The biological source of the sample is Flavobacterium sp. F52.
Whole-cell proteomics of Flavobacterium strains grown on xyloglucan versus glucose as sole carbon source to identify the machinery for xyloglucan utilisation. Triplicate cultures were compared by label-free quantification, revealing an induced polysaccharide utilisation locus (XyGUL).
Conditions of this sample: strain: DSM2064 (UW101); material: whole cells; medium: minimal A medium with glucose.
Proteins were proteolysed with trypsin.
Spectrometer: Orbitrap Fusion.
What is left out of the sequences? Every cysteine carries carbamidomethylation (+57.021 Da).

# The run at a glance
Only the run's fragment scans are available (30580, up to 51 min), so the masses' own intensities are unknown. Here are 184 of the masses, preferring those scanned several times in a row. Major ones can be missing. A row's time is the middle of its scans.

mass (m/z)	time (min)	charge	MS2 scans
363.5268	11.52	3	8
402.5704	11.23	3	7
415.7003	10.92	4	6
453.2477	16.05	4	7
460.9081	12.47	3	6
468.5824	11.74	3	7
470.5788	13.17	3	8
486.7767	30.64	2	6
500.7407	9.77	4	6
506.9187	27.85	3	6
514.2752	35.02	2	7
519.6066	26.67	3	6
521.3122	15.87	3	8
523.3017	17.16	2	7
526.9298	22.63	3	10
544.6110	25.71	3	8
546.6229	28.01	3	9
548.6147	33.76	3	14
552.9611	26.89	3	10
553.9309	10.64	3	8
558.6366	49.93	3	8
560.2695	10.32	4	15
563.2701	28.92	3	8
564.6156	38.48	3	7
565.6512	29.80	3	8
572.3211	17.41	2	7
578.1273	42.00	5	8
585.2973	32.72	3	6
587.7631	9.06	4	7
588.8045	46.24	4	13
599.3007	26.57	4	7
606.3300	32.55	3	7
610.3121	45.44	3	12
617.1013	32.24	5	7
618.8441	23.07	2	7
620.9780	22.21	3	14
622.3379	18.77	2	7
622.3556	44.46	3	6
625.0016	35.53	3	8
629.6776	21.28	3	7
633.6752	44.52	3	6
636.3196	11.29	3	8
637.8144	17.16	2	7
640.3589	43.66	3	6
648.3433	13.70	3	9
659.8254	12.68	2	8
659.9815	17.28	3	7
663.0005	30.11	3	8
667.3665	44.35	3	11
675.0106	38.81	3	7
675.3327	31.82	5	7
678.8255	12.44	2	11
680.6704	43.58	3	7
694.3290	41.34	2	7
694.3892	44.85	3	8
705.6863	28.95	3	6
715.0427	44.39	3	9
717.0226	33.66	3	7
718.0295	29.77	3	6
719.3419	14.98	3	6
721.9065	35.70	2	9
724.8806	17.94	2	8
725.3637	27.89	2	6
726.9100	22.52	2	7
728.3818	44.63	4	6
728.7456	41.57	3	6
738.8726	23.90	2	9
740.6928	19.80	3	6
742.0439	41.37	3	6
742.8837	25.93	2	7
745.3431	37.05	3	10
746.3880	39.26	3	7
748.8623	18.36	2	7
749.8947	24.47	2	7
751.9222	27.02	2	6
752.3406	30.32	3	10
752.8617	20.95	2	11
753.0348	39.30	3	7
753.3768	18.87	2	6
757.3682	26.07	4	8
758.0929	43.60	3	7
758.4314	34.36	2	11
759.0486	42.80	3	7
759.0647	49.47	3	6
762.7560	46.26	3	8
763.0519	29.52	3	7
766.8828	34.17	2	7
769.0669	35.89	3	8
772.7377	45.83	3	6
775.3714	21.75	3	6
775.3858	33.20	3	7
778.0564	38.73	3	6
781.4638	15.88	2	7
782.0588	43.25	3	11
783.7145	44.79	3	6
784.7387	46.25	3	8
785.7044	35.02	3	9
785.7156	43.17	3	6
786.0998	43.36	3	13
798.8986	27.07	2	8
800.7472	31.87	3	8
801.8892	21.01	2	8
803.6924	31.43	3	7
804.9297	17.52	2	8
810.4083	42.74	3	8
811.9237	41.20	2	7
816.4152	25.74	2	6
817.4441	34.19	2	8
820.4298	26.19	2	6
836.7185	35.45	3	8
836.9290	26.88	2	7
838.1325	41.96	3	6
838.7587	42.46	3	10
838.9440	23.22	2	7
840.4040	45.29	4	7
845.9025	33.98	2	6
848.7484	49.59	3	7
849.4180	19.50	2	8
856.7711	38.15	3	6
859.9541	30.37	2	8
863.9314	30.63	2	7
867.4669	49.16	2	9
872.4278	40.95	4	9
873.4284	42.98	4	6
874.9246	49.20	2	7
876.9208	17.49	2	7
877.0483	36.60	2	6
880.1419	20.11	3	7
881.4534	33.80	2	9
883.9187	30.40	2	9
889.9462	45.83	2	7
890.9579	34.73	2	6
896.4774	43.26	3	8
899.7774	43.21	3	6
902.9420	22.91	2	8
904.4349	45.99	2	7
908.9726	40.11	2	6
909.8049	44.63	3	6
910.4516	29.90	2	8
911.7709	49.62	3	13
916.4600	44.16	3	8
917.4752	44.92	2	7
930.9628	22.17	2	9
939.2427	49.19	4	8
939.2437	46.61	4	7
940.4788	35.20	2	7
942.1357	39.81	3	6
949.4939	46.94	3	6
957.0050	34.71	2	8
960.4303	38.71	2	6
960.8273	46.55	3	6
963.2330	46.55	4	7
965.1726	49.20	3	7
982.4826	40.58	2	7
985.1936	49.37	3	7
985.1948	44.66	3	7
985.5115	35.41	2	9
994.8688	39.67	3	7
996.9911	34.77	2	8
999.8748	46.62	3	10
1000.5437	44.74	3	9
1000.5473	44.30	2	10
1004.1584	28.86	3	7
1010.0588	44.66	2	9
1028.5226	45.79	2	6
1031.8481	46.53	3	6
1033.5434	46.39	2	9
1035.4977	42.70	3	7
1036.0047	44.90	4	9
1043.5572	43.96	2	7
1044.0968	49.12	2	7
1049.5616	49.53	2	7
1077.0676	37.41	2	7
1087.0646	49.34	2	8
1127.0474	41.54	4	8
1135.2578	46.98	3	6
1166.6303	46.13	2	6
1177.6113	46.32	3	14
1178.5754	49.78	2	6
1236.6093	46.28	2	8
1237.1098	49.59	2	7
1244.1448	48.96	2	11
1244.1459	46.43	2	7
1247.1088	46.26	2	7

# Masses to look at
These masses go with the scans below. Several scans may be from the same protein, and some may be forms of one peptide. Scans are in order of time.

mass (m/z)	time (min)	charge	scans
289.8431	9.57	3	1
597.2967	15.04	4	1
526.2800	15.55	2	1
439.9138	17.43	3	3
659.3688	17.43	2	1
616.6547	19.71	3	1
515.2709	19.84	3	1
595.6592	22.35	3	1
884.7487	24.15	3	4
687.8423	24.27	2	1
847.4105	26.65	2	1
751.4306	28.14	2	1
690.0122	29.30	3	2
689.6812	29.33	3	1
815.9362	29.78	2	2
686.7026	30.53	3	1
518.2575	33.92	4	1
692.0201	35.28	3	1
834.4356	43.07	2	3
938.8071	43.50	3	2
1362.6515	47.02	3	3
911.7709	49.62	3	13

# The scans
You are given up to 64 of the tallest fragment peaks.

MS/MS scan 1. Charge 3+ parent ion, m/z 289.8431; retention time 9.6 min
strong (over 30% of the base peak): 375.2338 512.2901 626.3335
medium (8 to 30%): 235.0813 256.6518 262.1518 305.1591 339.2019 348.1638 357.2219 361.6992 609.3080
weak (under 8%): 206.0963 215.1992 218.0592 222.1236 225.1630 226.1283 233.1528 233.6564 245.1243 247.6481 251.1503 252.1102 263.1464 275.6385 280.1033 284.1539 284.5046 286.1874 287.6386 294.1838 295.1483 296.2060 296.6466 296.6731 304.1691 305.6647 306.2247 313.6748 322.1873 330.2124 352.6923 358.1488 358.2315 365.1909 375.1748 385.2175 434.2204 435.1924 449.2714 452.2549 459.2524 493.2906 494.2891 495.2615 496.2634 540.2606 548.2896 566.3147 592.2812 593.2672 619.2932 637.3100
Peak assignments:
ion	m/z
y2	262.1518
y3	375.2338
y4	512.2901
y4²⁺	256.6518
y5	626.3335
y5²⁺	313.6748
b4	493.2906
y2-NH3	245.1243
y3-H2O	357.2219
y4-H2O	494.2891
y4-NH3	495.2615
y4-H2O²⁺	247.6481
y5-NH3	609.3080
y5-NH3²⁺	305.1591
y6-NH3²⁺	361.6992
b2-NH3	225.1630
b3-NH3	339.2019
HL internal	251.1503
NH internal	252.1102
Interpretation: KINHLSR
How sure: fairly confident, 90%

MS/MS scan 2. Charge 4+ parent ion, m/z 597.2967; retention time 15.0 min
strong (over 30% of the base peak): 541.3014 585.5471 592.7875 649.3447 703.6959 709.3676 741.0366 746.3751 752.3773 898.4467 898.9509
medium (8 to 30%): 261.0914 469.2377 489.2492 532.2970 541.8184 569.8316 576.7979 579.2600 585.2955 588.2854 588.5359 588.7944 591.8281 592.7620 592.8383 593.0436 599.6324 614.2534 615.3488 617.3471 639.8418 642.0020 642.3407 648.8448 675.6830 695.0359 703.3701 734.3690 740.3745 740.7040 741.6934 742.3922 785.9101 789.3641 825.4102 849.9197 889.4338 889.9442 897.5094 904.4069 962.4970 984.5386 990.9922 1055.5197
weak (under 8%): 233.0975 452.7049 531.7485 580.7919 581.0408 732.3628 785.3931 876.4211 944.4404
Peak assignments:
ion	m/z
y5	615.3488
y8	897.5094
y9	984.5386
y10²⁺	541.3014
y11²⁺	591.8281
y12²⁺	648.8448
y14²⁺	785.3931
y15²⁺	849.9197
y16²⁺	898.4467
y17²⁺	962.4970
y17³⁺	642.0020
y18³⁺	675.6830
y19³⁺	709.3676
y20³⁺	752.3773
b2	261.0914
b8	904.4069
b8²⁺	452.7049
y10-H2O²⁺	532.2970
y12-H2O²⁺	639.8418
y16-H2O²⁺	889.4338
y16-NH3²⁺	889.9442
a2	233.0975
precursor-H2O⁴⁺	592.7875
precursor-NH3⁴⁺	593.0436
KPEN internal	469.2377
PESWN internal	614.2534
y17³⁺ isotope	642.3407
y12²⁺ isotope	649.3447
y16²⁺ isotope	898.9509
Interpretation: METTKPESWNTPSGPKPENKK
How sure: confident, 99%

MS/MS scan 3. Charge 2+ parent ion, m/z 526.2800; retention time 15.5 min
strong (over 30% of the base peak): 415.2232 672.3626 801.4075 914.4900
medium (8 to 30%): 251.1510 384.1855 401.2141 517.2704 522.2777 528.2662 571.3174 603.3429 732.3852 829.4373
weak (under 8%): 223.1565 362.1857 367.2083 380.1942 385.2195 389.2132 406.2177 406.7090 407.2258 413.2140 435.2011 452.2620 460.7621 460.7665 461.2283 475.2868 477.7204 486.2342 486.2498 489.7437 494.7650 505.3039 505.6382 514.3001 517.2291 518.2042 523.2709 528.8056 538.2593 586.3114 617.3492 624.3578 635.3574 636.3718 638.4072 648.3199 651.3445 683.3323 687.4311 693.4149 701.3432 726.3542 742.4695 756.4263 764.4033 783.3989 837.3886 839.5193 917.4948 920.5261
Peak assignments:
ion	m/z
y3	401.2141
y4	514.3001
y5	571.3174
y6	672.3626
y7	801.4075
y8	914.4900
b2	251.1510
b3	380.1942
b5	538.2593
b6	651.3445
y3-NH3	384.1855
y7-H2O	783.3989
b3-H2O	362.1857
a2	223.1565
precursor-H2O²⁺	517.2704
Interpretation: HLETGLPER
How sure: confident, 99%

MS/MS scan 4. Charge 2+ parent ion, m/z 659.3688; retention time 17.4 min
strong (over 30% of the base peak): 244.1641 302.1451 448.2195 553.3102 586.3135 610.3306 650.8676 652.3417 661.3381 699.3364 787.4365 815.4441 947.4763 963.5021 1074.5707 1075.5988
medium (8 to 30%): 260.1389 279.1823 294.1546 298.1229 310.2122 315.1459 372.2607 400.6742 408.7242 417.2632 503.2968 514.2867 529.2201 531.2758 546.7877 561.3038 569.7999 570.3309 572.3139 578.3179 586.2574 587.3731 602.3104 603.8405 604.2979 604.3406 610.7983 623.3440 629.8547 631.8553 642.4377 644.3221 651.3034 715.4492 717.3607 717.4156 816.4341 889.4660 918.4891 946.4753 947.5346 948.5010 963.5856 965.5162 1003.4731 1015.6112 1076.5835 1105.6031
Peak assignments:
ion	m/z
y2	244.1641
y3	372.2607
y4	503.2968
y6	715.4492
b5²⁺	302.1451
b7	815.4441
b8	946.4753
b9	1074.5707
b10²⁺	586.3135
b3-NH3	294.1546
b5-NH3	586.2574
b6-NH3	699.3364
a7	787.4365
PYEIV internal	602.3104
Interpretation: GRPYEIVMKPK
How sure: confident, 98%
From: Adenosyl-chloride synthase (salL, A0AAC9GJJ1, Flavobacterium anhuiense)

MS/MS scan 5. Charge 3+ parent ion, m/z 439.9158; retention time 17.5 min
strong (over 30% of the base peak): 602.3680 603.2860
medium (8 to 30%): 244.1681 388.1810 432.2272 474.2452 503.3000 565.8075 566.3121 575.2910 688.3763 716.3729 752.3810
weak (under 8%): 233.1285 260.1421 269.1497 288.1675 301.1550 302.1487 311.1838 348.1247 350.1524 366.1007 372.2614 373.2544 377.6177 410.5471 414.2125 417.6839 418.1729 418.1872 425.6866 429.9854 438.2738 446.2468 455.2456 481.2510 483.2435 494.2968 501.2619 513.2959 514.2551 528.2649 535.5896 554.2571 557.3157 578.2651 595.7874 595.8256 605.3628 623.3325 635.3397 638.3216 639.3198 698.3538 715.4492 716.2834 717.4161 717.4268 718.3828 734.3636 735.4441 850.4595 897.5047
Same neutral mass as scan 4, in a different charge state and at about the same time. The peaks in common include that scan's b5²⁺, y2, y3, y4 and y6.
Peak assignments:
ion	m/z
y2	244.1681
y3	372.2614
y4	503.3000
y5	602.3680
y6	715.4492
b3	311.1838
b4	474.2452
b5	603.2860
b5²⁺	302.1487
b6	716.3729
b6-H2O	698.3538
a5	575.2910
a6	688.3763
MK internal	260.1421
Interpretation: GRPYEIVMKPK
How sure: confident, 99%
From: Adenosyl-chloride synthase (salL, A0AAC9GJJ1, Flavobacterium anhuiense)

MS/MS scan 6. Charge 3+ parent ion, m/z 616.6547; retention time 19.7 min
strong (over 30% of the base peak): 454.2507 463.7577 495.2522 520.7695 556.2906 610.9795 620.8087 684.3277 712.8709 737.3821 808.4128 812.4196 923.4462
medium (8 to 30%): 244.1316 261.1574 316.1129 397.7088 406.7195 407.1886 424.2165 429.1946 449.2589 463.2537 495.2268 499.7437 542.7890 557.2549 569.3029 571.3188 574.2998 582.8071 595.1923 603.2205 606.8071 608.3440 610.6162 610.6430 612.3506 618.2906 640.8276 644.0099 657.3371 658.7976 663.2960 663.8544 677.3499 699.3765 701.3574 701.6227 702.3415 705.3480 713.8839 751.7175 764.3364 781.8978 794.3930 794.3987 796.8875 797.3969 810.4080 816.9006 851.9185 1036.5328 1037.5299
Peak assignments:
ion	m/z
y2	261.1574
y3	424.2165
y4	495.2522
y5	608.3440
y6	737.3821
y7	808.4128
y8	923.4462
y9	1036.5328
y10²⁺	582.8071
y14²⁺	796.8875
b5	569.3029
b6	684.3277
b7	812.4196
b7²⁺	406.7195
b8²⁺	463.2537
b9²⁺	520.7695
b10²⁺	556.2906
b11²⁺	620.8087
b12²⁺	677.3499
b13²⁺	712.8709
b14²⁺	794.3987
y2-NH3	244.1316
y3-NH3	407.1886
y10-NH3²⁺	574.2998
b7-H2O²⁺	397.7088
b8-H2O²⁺	454.2507
precursor-H2O³⁺	610.6430
precursor-NH3³⁺	610.9795
DAE internal	316.1129
IDAE internal	429.1946
PSEDK internal	557.2549
Interpretation: VRPSEDKIDAEIAYNK
How sure: confident, 99%
From: Cytochrome c-type biogenesis protein CcsB (SAMN02927916_1943, A0ABY0LMU4, Flavobacterium anhuiense)

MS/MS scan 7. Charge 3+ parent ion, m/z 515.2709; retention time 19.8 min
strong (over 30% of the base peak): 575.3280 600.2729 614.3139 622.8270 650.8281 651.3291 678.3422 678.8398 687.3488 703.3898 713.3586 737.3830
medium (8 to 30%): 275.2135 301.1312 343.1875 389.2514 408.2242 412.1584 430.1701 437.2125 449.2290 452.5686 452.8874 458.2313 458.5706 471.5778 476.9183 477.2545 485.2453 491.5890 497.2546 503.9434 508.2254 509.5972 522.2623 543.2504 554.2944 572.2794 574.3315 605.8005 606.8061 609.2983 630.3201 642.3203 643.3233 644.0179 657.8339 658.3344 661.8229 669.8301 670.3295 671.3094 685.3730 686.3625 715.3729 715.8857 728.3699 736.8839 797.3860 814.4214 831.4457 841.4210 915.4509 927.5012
Peak assignments:
ion	m/z
y3	389.2514
y4	575.3280
y5	703.3898
y6	831.4457
y8²⁺	554.2944
y9²⁺	622.8270
y10²⁺	687.3488
y10³⁺	458.5706
y11²⁺	736.8839
y11³⁺	491.5890
b4	437.2125
b5	600.2729
b6	713.3586
b7	841.4210
b8²⁺	485.2453
y5-NH3	686.3625
y6-NH3	814.4214
y7-NH3	927.5012
y9-NH3²⁺	614.3139
y10-H2O²⁺	678.3422
y10-NH3²⁺	678.8398
y11-NH3²⁺	728.3699
a5	572.2794
precursor-NH3³⁺	509.5972
HY internal	301.1312
EHY-H2O internal	412.1584
EHY internal	430.1701
EHYL internal	543.2504
y11²⁺ isotope	737.3830
Interpretation: AVEHYLQQWNKK
How sure: confident, 99%

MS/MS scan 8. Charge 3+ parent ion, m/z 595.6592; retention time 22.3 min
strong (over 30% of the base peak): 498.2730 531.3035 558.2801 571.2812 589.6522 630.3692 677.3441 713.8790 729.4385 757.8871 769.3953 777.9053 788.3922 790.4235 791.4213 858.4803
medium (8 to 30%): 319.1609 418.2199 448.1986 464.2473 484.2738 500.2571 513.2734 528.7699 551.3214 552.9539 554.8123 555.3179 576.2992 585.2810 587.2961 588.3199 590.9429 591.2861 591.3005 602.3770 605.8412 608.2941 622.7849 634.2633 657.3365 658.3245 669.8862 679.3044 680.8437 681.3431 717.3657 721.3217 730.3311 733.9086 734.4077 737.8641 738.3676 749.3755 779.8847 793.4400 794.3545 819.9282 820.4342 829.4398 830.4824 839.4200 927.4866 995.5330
Peak assignments:
ion	m/z
y3	319.1609
y4	448.1986
y5	576.2992
y6	677.3441
y7	790.4235
y8	927.4866
y8²⁺	464.2473
y9²⁺	528.7699
b3	418.2199
b4	531.3035
b5	630.3692
b6	729.4385
b7	858.4803
b8	995.5330
b8²⁺	498.2730
b9²⁺	554.8123
b12²⁺	733.9086
b13²⁺	791.4213
b14²⁺	819.9282
y5-H2O	558.2801
a5	602.3770
a7	830.4824
precursor-H2O³⁺	589.6522
b9²⁺ isotope	555.3179
b12²⁺ isotope	734.4077
b14²⁺ isotope	820.4342
Interpretation: RFNLVVEHITKEN(deam)GK
How sure: confident, 99%

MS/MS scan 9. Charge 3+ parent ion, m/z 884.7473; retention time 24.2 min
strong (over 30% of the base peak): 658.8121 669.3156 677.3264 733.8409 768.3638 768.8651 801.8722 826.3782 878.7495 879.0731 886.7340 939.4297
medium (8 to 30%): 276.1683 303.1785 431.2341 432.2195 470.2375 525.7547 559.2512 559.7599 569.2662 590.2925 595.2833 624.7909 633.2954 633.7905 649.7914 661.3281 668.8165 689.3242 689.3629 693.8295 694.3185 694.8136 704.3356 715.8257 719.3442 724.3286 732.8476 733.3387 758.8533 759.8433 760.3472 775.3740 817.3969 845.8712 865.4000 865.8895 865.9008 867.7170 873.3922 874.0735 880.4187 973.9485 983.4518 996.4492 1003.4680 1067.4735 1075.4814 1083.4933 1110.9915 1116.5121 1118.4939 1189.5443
Peak assignments: none
Interpretation: unknown

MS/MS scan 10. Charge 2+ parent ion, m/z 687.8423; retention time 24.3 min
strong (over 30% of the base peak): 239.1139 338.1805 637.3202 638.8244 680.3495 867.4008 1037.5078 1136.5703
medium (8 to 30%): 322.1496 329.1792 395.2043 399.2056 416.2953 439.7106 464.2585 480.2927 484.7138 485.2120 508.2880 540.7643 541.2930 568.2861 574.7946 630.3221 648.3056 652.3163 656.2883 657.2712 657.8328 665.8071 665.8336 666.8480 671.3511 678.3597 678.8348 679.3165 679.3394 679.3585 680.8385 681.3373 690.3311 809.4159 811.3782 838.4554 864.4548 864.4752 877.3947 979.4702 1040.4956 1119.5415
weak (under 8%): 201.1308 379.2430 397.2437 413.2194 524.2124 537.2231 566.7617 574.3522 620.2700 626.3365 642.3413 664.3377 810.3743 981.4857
Peak assignments:
ion	m/z
y5	681.3373
y6	810.3743
y7	867.4008
y9	1037.5078
y10	1136.5703
y11²⁺	637.3202
b2	239.1139
b3	338.1805
b4	395.2043
b5	508.2880
b9²⁺	484.7138
y10-NH3	1119.5415
a5	480.2927
precursor-H2O²⁺	678.8348
precursor-NH3²⁺	679.3394
b9²⁺ isotope	485.2120
Interpretation: THVGIGENCFIK
How sure: confident, 99%

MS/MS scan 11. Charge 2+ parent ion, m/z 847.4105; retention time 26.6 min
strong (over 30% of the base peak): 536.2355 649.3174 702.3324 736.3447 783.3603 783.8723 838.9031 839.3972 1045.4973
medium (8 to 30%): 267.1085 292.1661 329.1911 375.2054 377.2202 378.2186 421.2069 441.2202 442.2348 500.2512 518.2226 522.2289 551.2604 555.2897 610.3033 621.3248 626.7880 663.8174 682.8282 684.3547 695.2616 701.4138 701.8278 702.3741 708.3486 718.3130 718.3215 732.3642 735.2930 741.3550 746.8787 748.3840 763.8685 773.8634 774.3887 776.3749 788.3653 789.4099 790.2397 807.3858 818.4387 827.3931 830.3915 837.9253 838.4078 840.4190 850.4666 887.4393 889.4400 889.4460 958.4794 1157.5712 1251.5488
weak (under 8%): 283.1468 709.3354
Peak assignments:
ion	m/z
y3	441.2202
y7	887.4393
y8	958.4794
y9	1045.4973
y12²⁺	701.8278
y13²⁺	783.3603
b2	292.1661
b3	421.2069
b4	536.2355
b5	649.3174
b6	736.3447
b7	807.3858
y5-NH3	684.3547
b4-H2O	518.2226
a5	621.3248
precursor-H2O²⁺	838.4078
precursor-NH3²⁺	838.9031
HE internal	267.1085
precursor-NH3²⁺ isotope	839.3972
Interpretation: KYEDISAGEFLHER
How sure: confident, 99%

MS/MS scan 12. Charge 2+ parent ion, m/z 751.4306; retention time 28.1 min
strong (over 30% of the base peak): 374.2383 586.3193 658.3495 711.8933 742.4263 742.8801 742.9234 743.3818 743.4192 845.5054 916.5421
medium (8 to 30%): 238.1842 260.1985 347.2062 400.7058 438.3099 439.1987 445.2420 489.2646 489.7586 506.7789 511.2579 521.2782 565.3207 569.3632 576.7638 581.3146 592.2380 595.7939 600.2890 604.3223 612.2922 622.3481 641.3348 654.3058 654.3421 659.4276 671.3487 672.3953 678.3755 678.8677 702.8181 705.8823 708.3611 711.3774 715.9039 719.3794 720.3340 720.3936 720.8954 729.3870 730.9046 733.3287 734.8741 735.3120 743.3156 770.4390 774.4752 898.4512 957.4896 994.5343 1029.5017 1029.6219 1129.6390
Peak assignments:
ion	m/z
y2	260.1985
y3	374.2383
y7	774.4752
y8	845.5054
y9	916.5421
y10	1029.6219
b6	586.3193
b14²⁺	678.3755
y5-NH3	569.3632
y14-NH3²⁺	678.8677
b8-NH3	711.3774
b10-H2O	898.4512
precursor-H2O²⁺	742.4263
precursor-NH3²⁺	742.9234
precursor-NH3²⁺ isotope	743.4192
Interpretation: KADGTLAASTLVNIK
How sure: confident, 99%

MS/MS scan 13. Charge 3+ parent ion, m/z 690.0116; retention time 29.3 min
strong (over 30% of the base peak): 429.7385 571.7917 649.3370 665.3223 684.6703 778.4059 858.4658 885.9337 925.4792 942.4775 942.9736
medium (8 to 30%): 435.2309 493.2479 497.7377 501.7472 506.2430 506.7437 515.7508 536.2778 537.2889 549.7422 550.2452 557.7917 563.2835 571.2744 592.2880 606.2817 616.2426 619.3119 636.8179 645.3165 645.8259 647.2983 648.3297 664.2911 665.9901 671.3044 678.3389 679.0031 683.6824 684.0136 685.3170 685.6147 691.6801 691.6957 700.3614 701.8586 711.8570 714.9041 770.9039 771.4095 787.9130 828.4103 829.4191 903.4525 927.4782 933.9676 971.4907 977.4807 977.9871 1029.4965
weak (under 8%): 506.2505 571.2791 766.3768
Peak assignments:
ion	m/z
y3	435.2309
y4	536.2778
y5	665.3223
y6	778.4059
y7	925.4792
y15²⁺	933.9676
y16²⁺	977.4807
b9	1029.4965
b10²⁺	571.7917
b11²⁺	645.3165
b12²⁺	701.8586
b13²⁺	766.3768
b9-H2O²⁺	506.2430
b9-NH3²⁺	506.7437
b10-NH3²⁺	563.2835
b11-NH3²⁺	636.8179
precursor-H2O³⁺	683.6824
precursor-NH3³⁺	684.0136
y16²⁺ isotope	977.9871
Interpretation: LSQDKNQSQLFIETPYR with an M+1 precursor
How sure: leaning, 65%
Competing matches: LSQDKN(deam)QSQLFIETPYR (doubtful, 5%); none of these (doubtful, 30%)

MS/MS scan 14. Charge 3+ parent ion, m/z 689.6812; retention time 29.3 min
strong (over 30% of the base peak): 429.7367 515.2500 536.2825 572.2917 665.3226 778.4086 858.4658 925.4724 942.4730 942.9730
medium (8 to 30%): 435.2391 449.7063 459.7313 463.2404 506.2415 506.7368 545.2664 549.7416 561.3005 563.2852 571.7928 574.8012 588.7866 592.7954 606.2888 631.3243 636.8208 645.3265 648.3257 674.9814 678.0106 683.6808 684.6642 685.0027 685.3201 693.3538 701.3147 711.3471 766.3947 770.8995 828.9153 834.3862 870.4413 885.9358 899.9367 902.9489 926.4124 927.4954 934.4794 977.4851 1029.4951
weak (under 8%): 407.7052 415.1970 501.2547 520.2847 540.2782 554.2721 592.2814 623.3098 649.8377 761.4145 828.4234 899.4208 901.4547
Peak assignments:
ion	m/z
y3	435.2391
y4	536.2825
y5	665.3226
y6	778.4086
y7	925.4724
y7²⁺	463.2404
y16²⁺	977.4851
b7²⁺	407.7052
b9	1029.4951
b9²⁺	515.2500
b10²⁺	571.7928
b11²⁺	645.3265
b13²⁺	766.3947
b9-H2O²⁺	506.2415
b9-NH3²⁺	506.7368
b10-NH3²⁺	563.2852
b12-NH3²⁺	693.3538
precursor-H2O³⁺	683.6808
Interpretation: LSQDKNQSQLFIETPYR
How sure: fairly confident, 90%

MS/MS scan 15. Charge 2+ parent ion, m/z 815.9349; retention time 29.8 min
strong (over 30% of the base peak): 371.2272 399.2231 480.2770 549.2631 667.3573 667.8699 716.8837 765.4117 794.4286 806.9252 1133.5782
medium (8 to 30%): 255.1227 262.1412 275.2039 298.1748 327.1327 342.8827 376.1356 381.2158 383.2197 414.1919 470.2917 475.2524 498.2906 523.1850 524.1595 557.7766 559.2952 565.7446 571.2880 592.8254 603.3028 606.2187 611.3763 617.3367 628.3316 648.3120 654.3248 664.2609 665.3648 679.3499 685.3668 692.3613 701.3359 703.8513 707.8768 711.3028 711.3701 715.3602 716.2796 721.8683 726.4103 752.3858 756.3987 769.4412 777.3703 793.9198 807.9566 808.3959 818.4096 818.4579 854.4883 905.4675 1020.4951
Peak assignments:
ion	m/z
y2	262.1412
y4	549.2631
y6	777.3703
y7	905.4675
y8	1020.4951
y9	1133.5782
y11²⁺	667.3573
y12²⁺	716.8837
y13²⁺	765.4117
b3	298.1748
b4	399.2231
b5	498.2906
b6	611.3763
b7	726.4103
b8	854.4883
b12²⁺	685.3668
y12-H2O²⁺	707.8768
y13-H2O²⁺	756.3987
b4-H2O	381.2158
b5-H2O	480.2770
a4	371.2272
a5	470.2917
precursor-H2O²⁺	806.9252
Interpretation: TPVTVIDKEVTWDK
How sure: confident, 99%

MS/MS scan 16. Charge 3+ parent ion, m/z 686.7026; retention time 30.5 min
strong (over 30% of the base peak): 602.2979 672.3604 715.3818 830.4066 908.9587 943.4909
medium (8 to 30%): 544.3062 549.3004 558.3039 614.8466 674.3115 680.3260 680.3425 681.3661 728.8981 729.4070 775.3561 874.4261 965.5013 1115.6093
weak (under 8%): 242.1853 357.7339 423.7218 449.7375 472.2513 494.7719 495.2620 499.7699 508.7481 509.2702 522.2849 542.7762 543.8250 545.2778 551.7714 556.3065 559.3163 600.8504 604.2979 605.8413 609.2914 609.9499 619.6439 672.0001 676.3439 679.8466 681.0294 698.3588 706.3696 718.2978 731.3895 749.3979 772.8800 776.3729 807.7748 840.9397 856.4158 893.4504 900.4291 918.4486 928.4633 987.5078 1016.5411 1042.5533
Peak assignments:
ion	m/z
y5	545.2778
y6	602.2979
y7	715.3818
y8	830.4066
y9	943.4909
y9²⁺	472.2513
y10	1042.5533
y17²⁺	908.9587
y18²⁺	965.5013
b2	242.1853
b9	1016.5411
b10	1115.6093
b10²⁺	558.3039
b11²⁺	614.8466
b12²⁺	672.3604
b13²⁺	728.8981
y7-NH3	698.3588
b8-NH3²⁺	449.7375
b9-H2O²⁺	499.7699
b10-H2O²⁺	549.3004
b11-H2O²⁺	605.8413
precursor-NH3³⁺	681.0294
PGKDEF internal	674.3115
precursor-NH3³⁺ isotope	681.3661
Interpretation: KLPGKDEFTVIDLGNNAAR
How sure: fairly confident, 90%
From: Helicase conserved C-terminal domain-containing protein (BB050_03762, A0A1G5FUM6, Flavobacterium anhuiense)

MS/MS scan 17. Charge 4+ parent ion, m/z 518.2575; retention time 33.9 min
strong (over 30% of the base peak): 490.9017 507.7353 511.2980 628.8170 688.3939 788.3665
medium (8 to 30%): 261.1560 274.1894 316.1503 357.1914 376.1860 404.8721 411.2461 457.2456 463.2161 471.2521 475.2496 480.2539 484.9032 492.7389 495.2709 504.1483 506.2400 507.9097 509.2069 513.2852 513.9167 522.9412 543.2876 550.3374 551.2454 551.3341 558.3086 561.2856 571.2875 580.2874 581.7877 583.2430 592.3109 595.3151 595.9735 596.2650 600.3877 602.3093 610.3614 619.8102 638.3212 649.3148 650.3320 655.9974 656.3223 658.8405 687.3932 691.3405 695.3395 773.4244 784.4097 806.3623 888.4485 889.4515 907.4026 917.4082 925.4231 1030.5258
Peak assignments:
ion	m/z
y2	261.1560
y4	511.2980
y5	610.3614
y6	773.4244
y7	888.4485
y11²⁺	658.8405
y13³⁺	522.9412
y14³⁺	561.2856
y11-NH3²⁺	650.3320
Interpretation: SAETDHLLDTVDYVHLNK
How sure: confident, 99%
From: 7,8-dihydroneopterin aldolase (folB, A0AAC9D1I7, Flavobacterium anhuiense)

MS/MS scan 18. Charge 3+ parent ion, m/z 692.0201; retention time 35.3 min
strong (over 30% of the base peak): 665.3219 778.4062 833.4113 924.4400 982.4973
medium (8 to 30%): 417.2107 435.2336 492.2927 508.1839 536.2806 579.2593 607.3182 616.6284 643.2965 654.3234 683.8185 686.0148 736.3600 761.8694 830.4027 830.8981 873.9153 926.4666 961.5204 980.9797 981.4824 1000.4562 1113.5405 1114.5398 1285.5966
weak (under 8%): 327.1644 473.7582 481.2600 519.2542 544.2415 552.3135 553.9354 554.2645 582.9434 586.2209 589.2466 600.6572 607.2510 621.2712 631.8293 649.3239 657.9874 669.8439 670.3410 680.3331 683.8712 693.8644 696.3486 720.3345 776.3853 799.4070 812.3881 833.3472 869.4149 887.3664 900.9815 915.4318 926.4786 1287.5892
Peak assignments:
ion	m/z
y4	492.2927
y5	607.3182
y6	736.3600
y7	833.4113
y7²⁺	417.2107
y8²⁺	481.2600
y11²⁺	631.8293
y12²⁺	696.3486
y13²⁺	761.8694
y14²⁺	830.4027
y15²⁺	873.9153
y15³⁺	582.9434
y16²⁺	924.4400
y16³⁺	616.6284
y17²⁺	980.9797
y17³⁺	654.3234
b5	552.3135
b7	812.3881
b8	869.4149
b9	1000.4562
b10	1113.5405
b12²⁺	669.8439
y16-H2O²⁺	915.4318
precursor-H2O³⁺	686.0148
b12²⁺ isotope	670.3410
y14²⁺ isotope	830.8981
y17²⁺ isotope	981.4824
b10 isotope	1114.5398
Interpretation: IITSHMEGMIKPEDFGIR
How sure: confident, 99%

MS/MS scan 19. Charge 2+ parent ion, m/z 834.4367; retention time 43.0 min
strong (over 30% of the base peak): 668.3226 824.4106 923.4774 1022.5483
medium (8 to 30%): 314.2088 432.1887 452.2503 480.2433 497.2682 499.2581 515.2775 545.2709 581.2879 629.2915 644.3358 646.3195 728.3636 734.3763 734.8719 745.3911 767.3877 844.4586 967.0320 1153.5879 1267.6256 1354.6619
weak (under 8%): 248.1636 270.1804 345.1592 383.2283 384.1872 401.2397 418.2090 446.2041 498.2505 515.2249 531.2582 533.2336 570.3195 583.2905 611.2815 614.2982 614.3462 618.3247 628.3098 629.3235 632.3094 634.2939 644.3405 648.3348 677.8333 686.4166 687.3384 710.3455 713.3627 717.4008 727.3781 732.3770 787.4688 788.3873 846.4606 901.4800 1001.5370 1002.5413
Peak assignments:
ion	m/z
y2	248.1636
y4	452.2503
y5	581.2879
y6	668.3226
y7	767.3877
y8	824.4106
y9	923.4774
y10	1022.5483
y11	1153.5879
y12	1267.6256
y13	1354.6619
y13²⁺	677.8333
y14²⁺	734.3763
b3	314.2088
b4	401.2397
b5	515.2775
b6	646.3195
b7	745.3911
b8	844.4586
b9	901.4800
b4-H2O	383.2283
b5-H2O	497.2682
b5-NH3	498.2505
b6-H2O	628.3098
b6-NH3	629.2915
b7-H2O	727.3781
b7-NH3	728.3636
a6	618.3247
NMV internal	345.1592
SNMV internal	432.1887
ISNM internal	446.2041
y14²⁺ isotope	734.8719
Interpretation: SLISNMVVGVSEGFTK
How sure: confident, 99%

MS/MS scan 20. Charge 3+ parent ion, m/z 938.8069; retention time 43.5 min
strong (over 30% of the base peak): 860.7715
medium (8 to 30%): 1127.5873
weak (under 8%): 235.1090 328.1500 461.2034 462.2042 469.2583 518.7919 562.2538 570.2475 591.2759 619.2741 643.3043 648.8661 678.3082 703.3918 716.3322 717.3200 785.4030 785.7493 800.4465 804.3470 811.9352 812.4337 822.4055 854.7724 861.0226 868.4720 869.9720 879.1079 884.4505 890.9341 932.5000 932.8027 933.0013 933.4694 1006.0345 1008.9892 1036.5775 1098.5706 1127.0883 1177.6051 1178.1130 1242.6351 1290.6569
Peak assignments:
ion	m/z
y6	703.3918
y7	800.4465
y8²⁺	469.2583
y9	1036.5775
y9²⁺	518.7919
y11²⁺	648.8661
y13²⁺	811.9352
y14²⁺	868.4720
y15²⁺	932.5000
y16²⁺	1006.0345
y18²⁺	1098.5706
y19²⁺	1127.0883
y20²⁺	1177.6051
y22²⁺	1290.6569
y22³⁺	860.7715
y23³⁺	884.4505
b2	235.1090
b4	461.2034
b5	562.2538
b6	619.2741
b8	804.3470
a6	591.2759
precursor-H2O³⁺	932.8027
PET internal	328.1500
PETGGQ internal	570.2475
y13²⁺ isotope	812.4337
y15²⁺ isotope	933.0013
y19²⁺ isotope	1127.5873
y20²⁺ isotope	1178.1130
Interpretation: YAPETGGQFQLYYFLVHPNLVTEK
How sure: confident, 99%

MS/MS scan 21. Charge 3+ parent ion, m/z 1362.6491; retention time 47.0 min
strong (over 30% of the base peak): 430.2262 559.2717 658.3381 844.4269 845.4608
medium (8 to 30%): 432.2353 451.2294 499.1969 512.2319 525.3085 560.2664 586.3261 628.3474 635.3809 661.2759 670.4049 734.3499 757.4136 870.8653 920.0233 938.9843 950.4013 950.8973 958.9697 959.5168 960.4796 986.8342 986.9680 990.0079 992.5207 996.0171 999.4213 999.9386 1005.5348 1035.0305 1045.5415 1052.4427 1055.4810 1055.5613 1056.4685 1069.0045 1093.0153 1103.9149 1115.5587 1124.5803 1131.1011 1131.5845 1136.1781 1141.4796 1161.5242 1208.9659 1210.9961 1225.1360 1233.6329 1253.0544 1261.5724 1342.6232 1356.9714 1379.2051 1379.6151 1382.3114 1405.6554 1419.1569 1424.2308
Peak assignments:
ion	m/z
y4	430.2262
y5	559.2717
y6	658.3381
y7	757.4136
y8	844.4269
y11	1131.5845
y20²⁺	1045.5415
precursor-NH3³⁺	1356.9714
PADDYV internal	661.2759
Interpretation: GYVTNWGEGSDPADDYVAVLDLTTNTVTSSISVVEGPEK
How sure: tentative, 60%
Competing matches: none of these (tentative, 40%)

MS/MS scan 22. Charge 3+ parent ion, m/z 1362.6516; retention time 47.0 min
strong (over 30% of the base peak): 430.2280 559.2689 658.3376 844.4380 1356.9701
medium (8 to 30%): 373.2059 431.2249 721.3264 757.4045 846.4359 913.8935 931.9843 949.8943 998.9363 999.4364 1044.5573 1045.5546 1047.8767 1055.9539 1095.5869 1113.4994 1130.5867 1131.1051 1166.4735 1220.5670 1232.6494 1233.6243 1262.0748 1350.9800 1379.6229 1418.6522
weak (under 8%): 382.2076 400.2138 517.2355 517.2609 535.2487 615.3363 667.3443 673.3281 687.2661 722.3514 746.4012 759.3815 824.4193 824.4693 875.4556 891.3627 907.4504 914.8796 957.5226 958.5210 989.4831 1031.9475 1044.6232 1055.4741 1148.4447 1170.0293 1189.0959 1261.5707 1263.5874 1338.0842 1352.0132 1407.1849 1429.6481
Peak assignments:
ion	m/z
y3	373.2059
y4	430.2280
y5	559.2689
y6	658.3376
y7	757.4045
y8	844.4380
y9	957.5226
y10	1044.5573
y16²⁺	824.4193
y22²⁺	1130.5867
b5	535.2487
b6	721.3264
b11	1166.4735
b5-H2O	517.2355
precursor-NH3³⁺	1356.9701
Interpretation: GYVTNWGEGSDPADDYVAVLDLTTNTVTSSISVVEGPEK
How sure: fairly confident, 90%

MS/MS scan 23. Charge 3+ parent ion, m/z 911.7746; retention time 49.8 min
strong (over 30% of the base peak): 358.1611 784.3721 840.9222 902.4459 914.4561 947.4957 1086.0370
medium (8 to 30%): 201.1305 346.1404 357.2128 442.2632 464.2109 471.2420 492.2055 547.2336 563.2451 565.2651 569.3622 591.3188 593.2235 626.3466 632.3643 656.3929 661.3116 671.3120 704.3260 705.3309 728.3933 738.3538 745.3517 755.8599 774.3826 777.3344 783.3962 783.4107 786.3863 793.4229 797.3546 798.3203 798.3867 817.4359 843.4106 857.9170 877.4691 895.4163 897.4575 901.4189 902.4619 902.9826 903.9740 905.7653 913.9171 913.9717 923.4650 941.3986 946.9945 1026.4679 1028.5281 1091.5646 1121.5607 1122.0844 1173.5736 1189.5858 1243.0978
Peak assignments:
ion	m/z
y5	632.3643
y9	1189.5858
y11²⁺	705.3309
y12²⁺	755.8599
y13²⁺	784.3721
y14²⁺	840.9222
y15²⁺	897.4575
y16²⁺	946.9945
y17²⁺	1028.5281
y18²⁺	1086.0370
y19²⁺	1121.5607
y21²⁺	1243.0978
b4	492.2055
b5	563.2451
b3-H2O	346.1404
b16-H2O²⁺	913.9171
a4	464.2109
precursor-H2O³⁺	905.7653
y16²⁺ isotope	947.4957
Interpretation: FTDQADYVILGTGYHYQEPQFLK
How sure: confident, 99%

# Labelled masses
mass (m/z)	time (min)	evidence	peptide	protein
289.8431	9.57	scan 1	KINHLSR	-
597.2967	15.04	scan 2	METTKPESWNTPSGPKPENKK	-
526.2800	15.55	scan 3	HLETGLPER	-
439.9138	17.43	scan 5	GRPYEIVMKPK	salL
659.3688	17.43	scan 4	GRPYEIVMKPK	salL
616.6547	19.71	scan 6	VRPSEDKIDAEIAYNK	Cytochrome c-type biogenesis protein CcsB (A0ABY0LMU4)
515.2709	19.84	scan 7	AVEHYLQQWNKK	-
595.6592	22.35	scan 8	RFNLVVEHITKEN(deam)GK	-
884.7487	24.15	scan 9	unlabelled	-
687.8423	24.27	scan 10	THVGIGENCFIK	-
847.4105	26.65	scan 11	KYEDISAGEFLHER	-
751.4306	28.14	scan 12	KADGTLAASTLVNIK	-
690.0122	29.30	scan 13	LSQDKNQSQLFIETPYR with an M+1 precursor (uncertain)	-
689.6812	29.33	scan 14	LSQDKNQSQLFIETPYR	-
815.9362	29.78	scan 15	TPVTVIDKEVTWDK	-
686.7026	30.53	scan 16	KLPGKDEFTVIDLGNNAAR	Helicase conserved C-terminal domain-containing protein (A0A1G5FUM6)
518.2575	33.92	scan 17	SAETDHLLDTVDYVHLNK	folB
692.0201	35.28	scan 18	IITSHMEGMIKPEDFGIR	-
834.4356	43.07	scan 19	SLISNMVVGVSEGFTK	-
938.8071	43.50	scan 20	YAPETGGQFQLYYFLVHPNLVTEK	-
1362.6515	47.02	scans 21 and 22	GYVTNWGEGSDPADDYVAVLDLTTNTVTSSISVVEGPEK	-
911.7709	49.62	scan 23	FTDQADYVILGTGYHYQEPQFLK	-